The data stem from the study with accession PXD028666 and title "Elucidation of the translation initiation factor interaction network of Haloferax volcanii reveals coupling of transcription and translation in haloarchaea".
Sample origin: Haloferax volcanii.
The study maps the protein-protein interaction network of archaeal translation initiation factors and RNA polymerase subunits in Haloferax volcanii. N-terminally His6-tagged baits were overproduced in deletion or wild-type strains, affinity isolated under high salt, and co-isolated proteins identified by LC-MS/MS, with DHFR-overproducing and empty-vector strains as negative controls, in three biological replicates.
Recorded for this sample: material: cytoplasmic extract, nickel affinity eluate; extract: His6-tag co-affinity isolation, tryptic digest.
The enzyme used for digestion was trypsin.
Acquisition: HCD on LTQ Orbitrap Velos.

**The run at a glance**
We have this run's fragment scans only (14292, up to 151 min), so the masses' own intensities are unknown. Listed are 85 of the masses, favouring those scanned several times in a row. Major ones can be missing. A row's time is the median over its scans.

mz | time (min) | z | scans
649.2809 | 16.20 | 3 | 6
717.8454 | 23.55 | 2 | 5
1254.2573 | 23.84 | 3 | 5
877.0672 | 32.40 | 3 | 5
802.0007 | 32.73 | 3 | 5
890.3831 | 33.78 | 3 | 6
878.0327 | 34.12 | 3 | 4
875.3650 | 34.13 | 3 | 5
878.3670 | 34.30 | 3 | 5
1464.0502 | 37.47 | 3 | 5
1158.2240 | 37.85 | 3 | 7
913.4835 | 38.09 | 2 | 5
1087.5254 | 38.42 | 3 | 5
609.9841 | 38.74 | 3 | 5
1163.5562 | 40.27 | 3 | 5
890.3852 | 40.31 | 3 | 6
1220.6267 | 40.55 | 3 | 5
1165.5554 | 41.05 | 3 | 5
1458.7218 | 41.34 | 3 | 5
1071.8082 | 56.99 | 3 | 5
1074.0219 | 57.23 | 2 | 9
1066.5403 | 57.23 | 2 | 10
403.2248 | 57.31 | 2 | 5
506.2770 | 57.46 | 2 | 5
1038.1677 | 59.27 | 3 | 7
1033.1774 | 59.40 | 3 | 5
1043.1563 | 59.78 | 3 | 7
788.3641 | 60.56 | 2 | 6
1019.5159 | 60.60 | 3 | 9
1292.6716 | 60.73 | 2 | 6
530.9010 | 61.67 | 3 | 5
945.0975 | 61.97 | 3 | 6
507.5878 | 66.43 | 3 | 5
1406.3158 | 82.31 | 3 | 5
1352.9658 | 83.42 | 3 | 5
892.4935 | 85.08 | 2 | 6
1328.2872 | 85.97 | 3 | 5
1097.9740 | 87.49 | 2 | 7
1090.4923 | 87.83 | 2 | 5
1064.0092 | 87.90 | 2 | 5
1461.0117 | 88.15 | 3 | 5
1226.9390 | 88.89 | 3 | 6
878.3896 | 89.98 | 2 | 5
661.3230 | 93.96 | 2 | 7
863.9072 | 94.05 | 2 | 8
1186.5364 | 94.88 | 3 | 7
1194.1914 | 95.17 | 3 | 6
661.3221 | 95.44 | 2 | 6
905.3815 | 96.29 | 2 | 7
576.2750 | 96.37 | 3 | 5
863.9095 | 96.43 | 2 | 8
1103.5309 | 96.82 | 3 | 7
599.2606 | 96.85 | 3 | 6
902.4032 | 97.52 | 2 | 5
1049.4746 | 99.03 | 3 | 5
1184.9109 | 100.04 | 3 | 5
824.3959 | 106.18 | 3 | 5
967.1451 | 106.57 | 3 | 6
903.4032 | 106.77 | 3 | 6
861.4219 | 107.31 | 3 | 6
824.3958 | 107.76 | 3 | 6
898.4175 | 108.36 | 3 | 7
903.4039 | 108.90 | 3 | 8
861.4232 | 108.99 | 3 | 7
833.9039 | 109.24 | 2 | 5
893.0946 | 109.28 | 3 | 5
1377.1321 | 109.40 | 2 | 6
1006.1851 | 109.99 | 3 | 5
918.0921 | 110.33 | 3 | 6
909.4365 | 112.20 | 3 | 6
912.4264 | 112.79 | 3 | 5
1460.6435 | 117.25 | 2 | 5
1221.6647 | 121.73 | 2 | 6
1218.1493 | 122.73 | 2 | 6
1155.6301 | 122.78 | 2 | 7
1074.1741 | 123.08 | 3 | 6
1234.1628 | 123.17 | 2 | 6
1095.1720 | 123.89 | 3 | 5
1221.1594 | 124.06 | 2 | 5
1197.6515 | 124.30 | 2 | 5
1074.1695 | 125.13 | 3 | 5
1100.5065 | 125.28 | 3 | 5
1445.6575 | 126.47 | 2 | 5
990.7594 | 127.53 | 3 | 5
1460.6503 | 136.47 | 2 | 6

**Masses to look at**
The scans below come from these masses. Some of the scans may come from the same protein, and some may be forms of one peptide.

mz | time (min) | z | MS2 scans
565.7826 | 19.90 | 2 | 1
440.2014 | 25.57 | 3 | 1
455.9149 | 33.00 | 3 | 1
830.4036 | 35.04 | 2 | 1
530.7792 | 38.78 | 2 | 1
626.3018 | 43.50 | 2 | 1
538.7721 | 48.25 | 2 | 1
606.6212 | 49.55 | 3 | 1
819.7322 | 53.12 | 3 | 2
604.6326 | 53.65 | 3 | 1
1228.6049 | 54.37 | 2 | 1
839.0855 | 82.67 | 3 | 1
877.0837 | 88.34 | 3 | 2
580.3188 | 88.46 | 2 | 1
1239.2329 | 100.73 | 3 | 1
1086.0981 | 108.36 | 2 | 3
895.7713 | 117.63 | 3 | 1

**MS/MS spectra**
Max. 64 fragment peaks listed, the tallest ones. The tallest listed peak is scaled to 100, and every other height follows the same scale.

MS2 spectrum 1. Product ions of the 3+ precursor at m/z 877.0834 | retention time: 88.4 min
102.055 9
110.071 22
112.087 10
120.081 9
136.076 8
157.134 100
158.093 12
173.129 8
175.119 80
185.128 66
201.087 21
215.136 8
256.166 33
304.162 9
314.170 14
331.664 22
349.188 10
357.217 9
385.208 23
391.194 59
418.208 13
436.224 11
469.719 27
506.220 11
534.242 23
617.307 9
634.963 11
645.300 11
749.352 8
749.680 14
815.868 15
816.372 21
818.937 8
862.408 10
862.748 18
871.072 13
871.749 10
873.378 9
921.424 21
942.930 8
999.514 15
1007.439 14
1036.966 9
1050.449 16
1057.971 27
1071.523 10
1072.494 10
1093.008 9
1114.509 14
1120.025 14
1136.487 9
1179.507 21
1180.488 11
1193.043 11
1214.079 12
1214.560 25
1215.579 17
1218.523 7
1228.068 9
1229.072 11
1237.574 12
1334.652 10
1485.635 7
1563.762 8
Possible identities:
#1 ALAELTERDYATVEEFERDSER (75%)
Fragment annotation: imm(E) = 102.055, imm(R-NH3) = 112.087, imm(F) = 120.081, imm(Y) = 136.076, a(2) = 157.134, y(1)-NH3 = 158.093, y(1) = 175.119, b(2) = 185.128, internal AE = 201.087, b(3) = 256.166, y(2) = 304.162, internal LAE = 314.170, y(5)(2+) = 331.664, b(4) = 385.208, y(3) = 391.194, y(7)(2+) = 469.719, y(4) = 506.220, y(8)(2+) = 534.242, b(11)(2+) = 617.307, y(5)-NH3 = 645.300, y(13)(2+) = 815.868, y(13)(2+) M+1 = 816.372, p-H2O(3+) = 871.072, y(14)(2+) = 873.378, y(15)-NH3(2+) = 942.930, b(9) = 999.514, y(16)-NH3(2+) = 1007.439, y(8)-NH3 = 1050.449, y(17)-NH3(2+) = 1057.971, y(18)-NH3(2+) = 1114.509, b(19)(2+) = 1120.025, y(20)-NH3(2+) = 1214.560, b(21)(2+) = 1228.068, b(12) = 1334.652

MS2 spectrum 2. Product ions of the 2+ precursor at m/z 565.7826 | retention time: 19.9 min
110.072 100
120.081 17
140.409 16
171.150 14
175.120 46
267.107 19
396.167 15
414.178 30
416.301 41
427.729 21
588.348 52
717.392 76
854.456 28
Possible identities:
#1 EFHEGDKIR (99%)
Fragment annotation: imm(H) = 110.072, imm(F) = 120.081, y(1) = 175.120, b(3)-H2O = 396.167, b(3) = 414.178, y(3) = 416.301, y(7)(2+) = 427.729, y(5) = 588.348, y(6) = 717.392, y(7) = 854.456

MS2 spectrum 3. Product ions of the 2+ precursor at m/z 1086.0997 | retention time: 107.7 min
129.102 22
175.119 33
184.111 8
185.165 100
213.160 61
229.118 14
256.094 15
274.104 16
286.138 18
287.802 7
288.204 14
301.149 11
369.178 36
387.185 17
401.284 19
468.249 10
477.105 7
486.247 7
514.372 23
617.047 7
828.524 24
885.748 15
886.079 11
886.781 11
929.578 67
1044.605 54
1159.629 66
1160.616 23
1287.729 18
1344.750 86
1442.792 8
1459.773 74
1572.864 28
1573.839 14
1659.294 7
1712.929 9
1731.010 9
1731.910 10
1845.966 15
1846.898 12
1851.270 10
Possible identities:
#1 LVIDGTLDGKDDTSNILILR (99%)
Fragment annotation: y(1) = 175.119, a(2) = 185.165, b(2) = 213.160, internal ID = 229.118, internal DGT-H2O = 256.094, internal DGT = 274.104, internal IDG = 286.138, y(2) = 288.204, internal DGK = 301.149, internal IDGT = 387.185, y(3) = 401.284, y(4) = 514.372, y(7) = 828.524, y(8) = 929.578, y(9) = 1044.605, y(10) = 1159.629, y(11) = 1287.729, y(12) = 1344.750, y(13) = 1459.773, y(14) = 1572.864, y(16)-H2O = 1712.929, y(17) = 1845.966

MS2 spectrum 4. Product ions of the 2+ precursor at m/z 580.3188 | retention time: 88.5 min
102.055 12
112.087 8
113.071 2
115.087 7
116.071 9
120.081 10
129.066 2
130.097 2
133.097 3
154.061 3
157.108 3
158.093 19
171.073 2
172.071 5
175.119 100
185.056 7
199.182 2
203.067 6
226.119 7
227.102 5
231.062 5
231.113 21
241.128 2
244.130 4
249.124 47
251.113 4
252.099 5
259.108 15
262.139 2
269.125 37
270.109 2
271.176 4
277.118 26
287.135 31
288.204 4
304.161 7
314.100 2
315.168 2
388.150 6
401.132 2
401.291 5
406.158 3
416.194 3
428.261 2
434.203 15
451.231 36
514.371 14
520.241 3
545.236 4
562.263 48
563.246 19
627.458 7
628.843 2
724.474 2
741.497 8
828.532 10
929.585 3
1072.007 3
Relative to scan 3, the neutral mass is about 1011.56 Da lighter. Recurring here: scan 3's y(1), y(2), y(3), y(4), y(7) and y(8).
Possible identities:
#1 DDTSNILILR (99%)
Fragment annotation: imm(R-NH3) = 112.087, y(1)-H2O = 157.108, y(1)-NH3 = 158.093, y(1) = 175.119, a(2) = 203.067, b(2) = 231.062, y(2)-NH3 = 271.176, y(2) = 288.204, b(3)-H2O = 314.100, internal SNI = 315.168, b(4)-H2O = 401.132, y(3) = 401.291, y(4) = 514.371, y(5) = 627.458, y(6)-NH3 = 724.474, y(6) = 741.497, y(7) = 828.532, y(8) = 929.585

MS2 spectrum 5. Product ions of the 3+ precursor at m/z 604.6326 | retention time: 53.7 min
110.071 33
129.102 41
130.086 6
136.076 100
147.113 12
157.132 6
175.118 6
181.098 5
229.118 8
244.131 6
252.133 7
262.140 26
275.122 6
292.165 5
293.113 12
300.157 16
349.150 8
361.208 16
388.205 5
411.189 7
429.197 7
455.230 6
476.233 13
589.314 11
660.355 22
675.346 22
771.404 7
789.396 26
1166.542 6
Possible identities:
#1 GGYKPTANAYEALDVDK (99%)
Fragment annotation: y(1)-H2O = 129.102, y(1)-NH3 = 130.086, imm(Y) = 136.076, y(1) = 147.113, internal LD = 229.118, y(2)-H2O = 244.131, b(5)(2+) = 252.133, y(2) = 262.140, internal YK = 292.165, internal YE = 293.113, internal ALD = 300.157, internal NAY = 349.150, y(3) = 361.208, internal EALD = 429.197, y(4) = 476.233, y(5) = 589.314, y(6) = 660.355, b(7) = 675.346, b(8) = 789.396

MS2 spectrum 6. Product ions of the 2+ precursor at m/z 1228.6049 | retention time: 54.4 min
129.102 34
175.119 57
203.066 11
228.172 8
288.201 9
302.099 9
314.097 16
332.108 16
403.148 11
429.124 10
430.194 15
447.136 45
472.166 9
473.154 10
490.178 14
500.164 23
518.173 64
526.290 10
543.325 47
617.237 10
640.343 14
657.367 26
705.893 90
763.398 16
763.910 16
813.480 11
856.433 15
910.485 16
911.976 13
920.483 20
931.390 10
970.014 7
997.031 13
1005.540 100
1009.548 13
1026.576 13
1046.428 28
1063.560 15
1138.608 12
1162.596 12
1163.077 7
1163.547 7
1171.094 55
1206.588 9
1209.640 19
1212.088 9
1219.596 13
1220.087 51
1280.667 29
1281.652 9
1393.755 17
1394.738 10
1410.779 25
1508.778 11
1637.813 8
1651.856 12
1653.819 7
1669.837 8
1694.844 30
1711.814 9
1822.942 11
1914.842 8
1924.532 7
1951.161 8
Possible identities:
#1 DSEDAVKGEDIAAEVNRNPGTIR (99%)
Fragment annotation: y(1) = 175.119, b(2) = 203.066, internal VK = 228.172, y(2) = 288.201, internal GED = 302.099, b(3)-H2O = 314.097, b(3) = 332.108, internal SEDA = 403.148, b(4)-H2O = 429.124, internal KGED = 430.194, b(4) = 447.136, a(5) = 490.178, b(5)-H2O = 500.164, b(5) = 518.173, y(5)-NH3 = 526.290, y(5) = 543.325, b(6) = 617.237, y(6)-NH3 = 640.343, y(6) = 657.367, y(13)(2+) = 705.893, y(14)(2+) = 763.398, y(7) = 813.480, y(16)(2+) = 856.433, y(8)-NH3 = 910.485, y(17)-NH3(2+) = 911.976, y(17)(2+) = 920.483, b(9) = 931.390, y(18)(2+) = 970.014, y(19)-NH3(2+) = 997.031, y(19)(2+) = 1005.540, y(9)-NH3 = 1009.548, y(9) = 1026.576, b(10) = 1046.428, y(10)-NH3 = 1138.608, y(22)(2+) = 1171.094, y(11)-NH3 = 1209.640, p-H2O(2+) = 1219.596, p-NH3(2+) = 1220.087, y(12)-NH3 = 1280.667, y(13)-NH3 = 1393.755, y(13) = 1410.779, y(14)-NH3 = 1508.778, y(15)-NH3 = 1637.813, y(16)-NH3 = 1694.844, y(17)-NH3 = 1822.942

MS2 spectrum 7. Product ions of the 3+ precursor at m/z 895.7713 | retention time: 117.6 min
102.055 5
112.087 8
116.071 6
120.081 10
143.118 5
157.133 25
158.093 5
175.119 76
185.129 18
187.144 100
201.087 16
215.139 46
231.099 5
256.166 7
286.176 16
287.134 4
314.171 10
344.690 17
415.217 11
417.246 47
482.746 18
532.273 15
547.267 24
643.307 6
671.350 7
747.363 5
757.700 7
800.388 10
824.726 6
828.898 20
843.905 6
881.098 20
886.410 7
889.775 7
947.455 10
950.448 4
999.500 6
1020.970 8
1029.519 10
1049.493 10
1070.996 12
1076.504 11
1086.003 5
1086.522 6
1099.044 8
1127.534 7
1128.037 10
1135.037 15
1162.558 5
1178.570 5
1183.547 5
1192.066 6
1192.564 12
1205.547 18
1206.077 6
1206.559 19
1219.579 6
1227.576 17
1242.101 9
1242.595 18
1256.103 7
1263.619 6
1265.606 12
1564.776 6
Possible identities:
#1 ALTELTERDYATVEEFERDLER (75%)
Fragment annotation: imm(E) = 102.055, imm(R-NH3) = 112.087, imm(F) = 120.081, a(2) = 157.133, y(1)-NH3 = 158.093, y(1) = 175.119, b(2) = 185.129, internal LT-CO = 187.144, internal LT = 215.139, internal TE = 231.099, b(3) = 286.176, y(2)-NH3 = 287.134, y(5)(2+) = 344.690, b(4) = 415.217, y(3) = 417.246, y(7)(2+) = 482.746, y(4) = 532.273, y(8)(2+) = 547.267, y(5)-NH3 = 671.350, y(12)(2+) = 747.363, y(6)-NH3 = 800.388, y(13)(2+) = 828.898, y(14)(2+) = 886.410, p-H2O(3+) = 889.775, y(7)-NH3 = 947.455, b(9) = 1029.519, y(17)-NH3(2+) = 1070.996, y(8)-NH3 = 1076.504, y(18)-NH3(2+) = 1127.534, y(18)-NH3(2+) M+1 = 1128.037, b(19)(2+) = 1135.037, y(19)-NH3(2+) = 1192.066, y(19)-NH3(2+) M+1 = 1192.564, y(9)-NH3 = 1205.547, y(9)-NH3 M+1 = 1206.559, b(21)(2+) = 1256.103, b(11) = 1263.619

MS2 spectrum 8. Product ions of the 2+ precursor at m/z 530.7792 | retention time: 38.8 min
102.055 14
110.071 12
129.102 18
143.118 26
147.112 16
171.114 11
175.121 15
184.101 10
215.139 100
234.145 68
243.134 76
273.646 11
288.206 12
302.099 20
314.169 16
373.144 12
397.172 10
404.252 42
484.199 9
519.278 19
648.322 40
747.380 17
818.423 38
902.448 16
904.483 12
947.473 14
Possible identities:
#1 IEAVEDGLSK (99%)
Fragment annotation: imm(E) = 102.055, y(1)-H2O = 129.102, internal AV-CO = 143.118, y(1) = 147.112, internal AV = 171.114, a(2) = 215.139, y(2) = 234.145, b(2) = 243.134, internal EDG = 302.099, b(3) = 314.169, y(4) = 404.252, y(5) = 519.278, y(6) = 648.322, y(7) = 747.380, y(8) = 818.423, y(9) = 947.473

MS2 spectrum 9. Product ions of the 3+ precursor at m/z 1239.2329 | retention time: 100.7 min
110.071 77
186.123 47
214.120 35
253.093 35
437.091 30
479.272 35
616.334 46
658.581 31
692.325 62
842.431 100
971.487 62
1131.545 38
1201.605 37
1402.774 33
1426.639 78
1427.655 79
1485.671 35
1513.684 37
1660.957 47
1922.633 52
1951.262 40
Possible identities:
#1 NVTHN[Deamidated]GSGHILHDLFWQNMSPEGGDEPEGALAER (60%)
Fragment annotation: imm(H) = 110.071, a(2) = 186.123, b(2) = 214.120, internal HN[Deamidated] = 253.093, y(6) = 616.334, b(13)(2+) = 692.325, y(8) = 842.431, y(9) = 971.487, b(11) = 1131.545, y(14) = 1426.639, y(15) = 1513.684

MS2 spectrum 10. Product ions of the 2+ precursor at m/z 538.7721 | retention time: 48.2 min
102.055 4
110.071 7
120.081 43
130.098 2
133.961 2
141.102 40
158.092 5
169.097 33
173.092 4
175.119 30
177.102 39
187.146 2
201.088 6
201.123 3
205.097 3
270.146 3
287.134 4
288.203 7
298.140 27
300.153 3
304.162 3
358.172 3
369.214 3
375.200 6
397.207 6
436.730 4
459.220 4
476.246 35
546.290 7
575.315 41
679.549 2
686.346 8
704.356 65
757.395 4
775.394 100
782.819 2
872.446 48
Possible identities:
#1 GFPAEVTAER (99%)
Fragment annotation: imm(E) = 102.055, imm(F) = 120.081, internal PA-CO = 141.102, y(1)-NH3 = 158.092, internal PA = 169.097, internal TA = 173.092, y(1) = 175.119, a(2) = 177.102, internal AE = 201.088, internal VT = 201.123, b(2) = 205.097, y(2)-NH3 = 287.134, internal PAE = 298.140, internal AEV = 300.153, y(2) = 304.162, y(3)-NH3 = 358.172, y(3) = 375.200, internal PAEV = 397.207, y(8)(2+) = 436.730, y(4)-NH3 = 459.220, y(4) = 476.246, y(5) = 575.315, y(6)-H2O = 686.346, y(6) = 704.356, y(7) = 775.394, y(8) = 872.446

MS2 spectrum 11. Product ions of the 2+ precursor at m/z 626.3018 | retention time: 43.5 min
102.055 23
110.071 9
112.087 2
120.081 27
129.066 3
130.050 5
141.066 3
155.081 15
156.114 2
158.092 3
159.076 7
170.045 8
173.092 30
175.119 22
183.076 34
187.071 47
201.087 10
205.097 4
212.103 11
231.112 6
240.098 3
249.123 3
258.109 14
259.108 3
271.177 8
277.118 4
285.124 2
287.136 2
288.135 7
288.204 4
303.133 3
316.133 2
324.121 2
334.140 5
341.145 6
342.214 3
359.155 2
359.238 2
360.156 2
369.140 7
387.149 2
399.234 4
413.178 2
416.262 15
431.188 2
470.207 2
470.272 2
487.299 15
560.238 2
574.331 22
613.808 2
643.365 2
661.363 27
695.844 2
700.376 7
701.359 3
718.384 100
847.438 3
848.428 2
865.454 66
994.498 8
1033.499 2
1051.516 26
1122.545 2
Possible identities:
#1 EAGEFGSSAGALR (99%)
Fragment annotation: a(1) = 102.055, imm(R-NH3) = 112.087, imm(F) = 120.081, internal AG = 129.066, internal SA-H2O = 141.066, y(1)-NH3 = 158.092, internal SA = 159.076, a(2) = 173.092, y(1) = 175.119, b(2)-H2O = 183.076, internal GE = 187.071, b(2) = 201.087, internal FG = 205.097, b(3)-H2O = 240.098, internal EF-CO = 249.123, b(3) = 258.109, internal EF-H2O = 259.108, y(2)-NH3 = 271.177, internal EF = 277.118, internal SAGA = 287.136, y(2) = 288.204, internal GEF = 334.140, y(3)-NH3 = 342.214, a(4) = 359.155, y(3) = 359.238, b(4)-H2O = 369.140, b(4) = 387.149, y(4)-NH3 = 399.234, y(4) = 416.262, y(5)-NH3 = 470.272, y(5) = 487.299, y(6) = 574.331, y(7) = 661.363, y(8)-H2O = 700.376, y(8)-NH3 = 701.359, y(8) = 718.384, y(9)-H2O = 847.438, y(9)-NH3 = 848.428, y(9) = 865.454, y(10) = 994.498, y(11)-H2O = 1033.499, y(11) = 1051.516, y(12) = 1122.545

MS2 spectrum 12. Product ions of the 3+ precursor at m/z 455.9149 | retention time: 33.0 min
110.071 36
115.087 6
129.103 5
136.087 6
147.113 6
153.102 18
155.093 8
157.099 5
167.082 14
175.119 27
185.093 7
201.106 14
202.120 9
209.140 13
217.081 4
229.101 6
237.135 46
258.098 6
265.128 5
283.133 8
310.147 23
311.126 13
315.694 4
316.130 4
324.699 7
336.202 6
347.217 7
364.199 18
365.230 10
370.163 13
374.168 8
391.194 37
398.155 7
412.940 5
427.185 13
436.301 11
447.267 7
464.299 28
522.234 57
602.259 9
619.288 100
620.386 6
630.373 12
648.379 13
Possible identities:
#1 KVHVPSVPMSER (99%)
Fragment annotation: imm(H) = 110.071, internal PS-CO = 157.099, internal PS-H2O = 167.082, y(1) = 175.119, internal PS = 185.093, internal PM-CO = 201.106, internal VH-CO = 209.140, internal SE = 217.081, internal PM = 229.101, internal VH = 237.135, y(5)(2+) = 310.147, b(6)(2+) = 324.699, internal VHV = 336.202, b(3)-H2O = 347.217, b(3) = 365.230, y(3)-NH3 = 374.168, y(3) = 391.194, a(4) = 436.301, b(4)-NH3 = 447.267, b(4) = 464.299, y(4) = 522.234, y(5)-NH3 = 602.259, y(5) = 619.288, a(6) = 620.386, b(6)-H2O = 630.373, b(6) = 648.379

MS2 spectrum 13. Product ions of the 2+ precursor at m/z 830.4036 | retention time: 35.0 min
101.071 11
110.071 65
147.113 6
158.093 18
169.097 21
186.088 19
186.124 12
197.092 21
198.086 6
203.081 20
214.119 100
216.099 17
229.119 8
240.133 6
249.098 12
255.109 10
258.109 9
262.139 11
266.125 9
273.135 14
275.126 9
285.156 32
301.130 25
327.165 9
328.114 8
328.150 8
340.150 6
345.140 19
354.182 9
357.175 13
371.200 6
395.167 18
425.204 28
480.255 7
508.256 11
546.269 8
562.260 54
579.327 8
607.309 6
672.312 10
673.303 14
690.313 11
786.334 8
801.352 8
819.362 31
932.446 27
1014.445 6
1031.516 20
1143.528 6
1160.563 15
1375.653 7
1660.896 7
Possible identities:
#1 VNASQEVIEQHYDK (99%)
Fragment annotation: imm(Q) = 101.071, imm(H) = 110.071, y(1) = 147.113, internal NA-CO = 158.093, internal NA = 186.088, a(2) = 186.124, b(2)-NH3 = 197.092, internal SQ-H2O = 198.086, b(2) = 214.119, internal SQ = 216.099, internal EV = 229.119, internal QE = 258.109, y(2) = 262.139, internal QH = 266.125, internal HY-CO = 273.135, b(3) = 285.156, internal HY = 301.130, internal SQE = 345.140, b(4)-H2O = 354.182, internal QEV = 357.175, internal EQH = 395.167, y(3) = 425.204, y(4) = 562.260, y(5)-H2O = 672.312, y(5)-NH3 = 673.303, y(5) = 690.313, y(6)-H2O = 801.352, y(6) = 819.362, y(7) = 932.446, y(8) = 1031.516, y(9)-NH3 = 1143.528, y(9) = 1160.563, y(11) = 1375.653

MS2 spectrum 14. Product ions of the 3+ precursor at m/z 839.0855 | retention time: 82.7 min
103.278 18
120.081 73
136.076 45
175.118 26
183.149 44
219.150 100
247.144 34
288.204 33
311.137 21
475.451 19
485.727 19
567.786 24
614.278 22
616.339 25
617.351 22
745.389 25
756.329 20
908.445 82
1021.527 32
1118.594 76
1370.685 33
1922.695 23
Possible identities:
#1 VFYFRPGHETYPIYEQAEIR (90%)
Fragment annotation: imm(F) = 120.081, imm(Y) = 136.076, y(1) = 175.118, a(2) = 219.150, b(2) = 247.144, y(2) = 288.204, internal FY = 311.137, y(5) = 616.339, y(6) = 745.389, y(7) = 908.445, y(8) = 1021.527, y(9) = 1118.594

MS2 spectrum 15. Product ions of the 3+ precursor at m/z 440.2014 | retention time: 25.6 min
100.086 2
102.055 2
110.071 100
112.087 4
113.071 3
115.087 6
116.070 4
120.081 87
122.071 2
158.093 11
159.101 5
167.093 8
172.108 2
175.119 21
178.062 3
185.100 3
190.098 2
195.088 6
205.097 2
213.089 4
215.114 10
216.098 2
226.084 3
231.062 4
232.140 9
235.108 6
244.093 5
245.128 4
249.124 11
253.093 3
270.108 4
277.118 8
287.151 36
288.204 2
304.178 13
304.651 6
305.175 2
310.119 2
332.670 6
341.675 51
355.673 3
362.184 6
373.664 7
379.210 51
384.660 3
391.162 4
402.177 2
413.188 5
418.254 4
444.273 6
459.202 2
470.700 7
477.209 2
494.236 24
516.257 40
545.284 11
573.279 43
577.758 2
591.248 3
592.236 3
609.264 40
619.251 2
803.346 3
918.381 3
Possible identities:
#1 FRPDGHDDFGR (99%)
Fragment annotation: imm(H) = 110.071, imm(R-NH3) = 112.087, imm(F) = 120.081, y(1)-NH3 = 158.093, internal GH-CO = 167.093, y(1) = 175.119, internal GH = 195.088, internal FG = 205.097, internal PD = 213.089, y(2)-NH3 = 215.114, internal DD = 231.062, y(2) = 232.140, internal HD = 253.093, internal PDG = 270.108, b(2)-NH3 = 287.151, b(2) = 304.178, b(6)(2+) = 355.673, y(3)-NH3 = 362.184, y(6)(2+) = 373.664, y(3) = 379.210, y(7)(2+) = 402.177, b(7)(2+) = 413.188, b(8)(2+) = 470.700, y(4)-NH3 = 477.209, y(4) = 494.236, b(4) = 516.257, a(5) = 545.284, b(5) = 573.279, y(10)-NH3(2+) = 577.758, y(5)-H2O = 591.248, y(5)-NH3 = 592.236, y(5) = 609.264, y(7) = 803.346, y(8) = 918.381

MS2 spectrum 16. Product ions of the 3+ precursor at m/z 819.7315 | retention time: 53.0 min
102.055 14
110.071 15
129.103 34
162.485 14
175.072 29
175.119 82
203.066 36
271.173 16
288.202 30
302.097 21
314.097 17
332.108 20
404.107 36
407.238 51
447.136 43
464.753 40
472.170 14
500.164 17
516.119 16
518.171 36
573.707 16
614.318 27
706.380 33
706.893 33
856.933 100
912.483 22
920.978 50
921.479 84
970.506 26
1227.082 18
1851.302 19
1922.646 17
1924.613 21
Compared with scan 6, this peptide measures about 0.98 Da heavier. Recurring here: scan 6's b(2), b(3), b(4), b(5), y(1) and y(2). Shifted by that mass, divided by the ion's charge: that scan's y(13)(2+) to 706.380, y(16)(2+) to 856.933, y(17)(2+) to 920.978, y(18)(2+) to 970.506.
Possible identities:
#1 DSEDAVKGEDIAAEVN[Deamidated]RNPGTIR (90%)
#2 DSEDAVKGEDIAAEVNRN[Deamidated]PGTIR (5%)
Fragment annotation, taking the likeliest candidate: imm(E) = 102.055, a(2) = 175.072, y(1) = 175.119, b(2) = 203.066, y(2)-NH3 = 271.173, y(2) = 288.202, internal GED = 302.097, b(3)-H2O = 314.097, b(3) = 332.108, y(7)(2+) = 407.238, b(4) = 447.136, y(8)(2+) = 464.753, b(5)-H2O = 500.164, b(5) = 518.171, y(11)(2+) = 614.318, y(13)(2+) = 706.380, y(16)(2+) = 856.933, y(17)(2+) = 920.978, y(17)(2+) M+1 = 921.479, y(18)(2+) = 970.506

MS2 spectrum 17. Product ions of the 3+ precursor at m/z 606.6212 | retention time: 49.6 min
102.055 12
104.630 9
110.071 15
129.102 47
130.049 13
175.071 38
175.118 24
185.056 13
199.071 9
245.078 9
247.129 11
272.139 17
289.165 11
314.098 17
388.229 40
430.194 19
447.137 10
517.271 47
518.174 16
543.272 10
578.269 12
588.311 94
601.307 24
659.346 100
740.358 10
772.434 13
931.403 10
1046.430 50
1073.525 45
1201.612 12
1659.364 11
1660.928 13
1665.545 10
Against scan 6, this peptide measures about 638.35 Da lighter. The peaks in common include that scan's b(4), b(5), b(9), b(10) and y(1). Shifted by that mass, divided by the ion's charge: scan 6's y(9) to 388.229 (y(3) here), y(13) to 772.434 (y(7) here), y(17)(2+) to 601.307 (y(11)(2+) here).
Possible identities:
#1 DSEDAVKGEDIAAEVNR (99%)
Fragment annotation: imm(E) = 102.055, a(2) = 175.071, y(1) = 175.118, b(2)-H2O = 185.056, internal ED = 245.078, y(2)-NH3 = 272.139, y(2) = 289.165, b(3)-H2O = 314.098, y(3) = 388.229, internal KGED = 430.194, b(4) = 447.137, y(4) = 517.271, b(5) = 518.174, y(5) = 588.311, y(11)(2+) = 601.307, y(6) = 659.346, y(7) = 772.434, b(9) = 931.403, b(10) = 1046.430, y(10) = 1073.525, y(11) = 1201.612

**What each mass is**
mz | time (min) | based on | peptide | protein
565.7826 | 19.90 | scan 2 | EFHEGDKIR | Rrf2 family transcriptional regulator (A0A8T5CXZ1)
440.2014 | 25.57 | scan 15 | FRPDGHDDFGR | Tyrosine-type recombinase/integrase (A0A558G9V3)
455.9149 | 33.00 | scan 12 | KVHVPSVPMSER | Tyrosine-type recombinase/integrase (A0A558G9V3)
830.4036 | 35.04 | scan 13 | VNASQEVIEQHYDK | Tyrosine-type recombinase/integrase (A0A558G9V3)
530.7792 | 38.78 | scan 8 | IEAVEDGLSK | Tyrosine-type recombinase/integrase (A0A558G9V3)
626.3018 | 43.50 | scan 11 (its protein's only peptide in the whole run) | EAGEFGSSAGALR | sod1 (or a close relative) (rests on one peptide)
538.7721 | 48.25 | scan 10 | GFPAEVTAER | Tyrosine-type recombinase/integrase (A0A558G9V3)
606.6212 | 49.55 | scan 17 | DSEDAVKGEDIAAEVNR | Rrf2 family transcriptional regulator (A0A8T5CXZ1)
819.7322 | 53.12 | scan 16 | DSEDAVKGEDIAAEVN[Deamidated]RNPGTIR (site uncertain) | Rrf2 family transcriptional regulator (A0A8T5CXZ1)
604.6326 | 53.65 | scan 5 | GGYKPTANAYEALDVDK | Rrf2 family transcriptional regulator (A0A8T5CXZ1)
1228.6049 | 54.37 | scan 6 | DSEDAVKGEDIAAEVNRNPGTIR | Rrf2 family transcriptional regulator (A0A8T5CXZ1)
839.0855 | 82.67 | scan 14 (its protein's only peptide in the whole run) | VFYFRPGHETYPIYEQAEIR | Trehalose utilization protein ThuA (A0A8T5CXH7) (rests on one peptide)
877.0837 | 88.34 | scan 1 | ALAELTERDYATVEEFERDSER (uncertain) | -
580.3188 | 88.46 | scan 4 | DDTSNILILR | Rrf2 family transcriptional regulator (A0A8T5CXZ1)
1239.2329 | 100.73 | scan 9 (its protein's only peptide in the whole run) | NVTHN[Deamidated]GSGHILHDLFWQNMSPEGGDEPEGALAER (uncertain) | sod1 (or a close relative), if the peptide is right (rests on one peptide)
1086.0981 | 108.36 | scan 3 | LVIDGTLDGKDDTSNILILR | Rrf2 family transcriptional regulator (A0A8T5CXZ1)
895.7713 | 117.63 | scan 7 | ALTELTERDYATVEEFERDLER (uncertain) | -

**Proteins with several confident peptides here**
- Scans 2, 3, 4, 5, 6, 16 and 17: 6 peptides of Rrf2 family transcriptional regulator (JK351_09405, A0A8T5CXZ1). These scans cover residues 23-45, 65-81, 128-136 and 145-164 of its 177 residues.
- Scans 8, 10, 12, 13 and 15: 5 peptides of Tyrosine-type recombinase/integrase (FQA18_11365, A0A558G9V3). These scans cover residues 93-114, 214-224 and 299-322 of its 343 residues.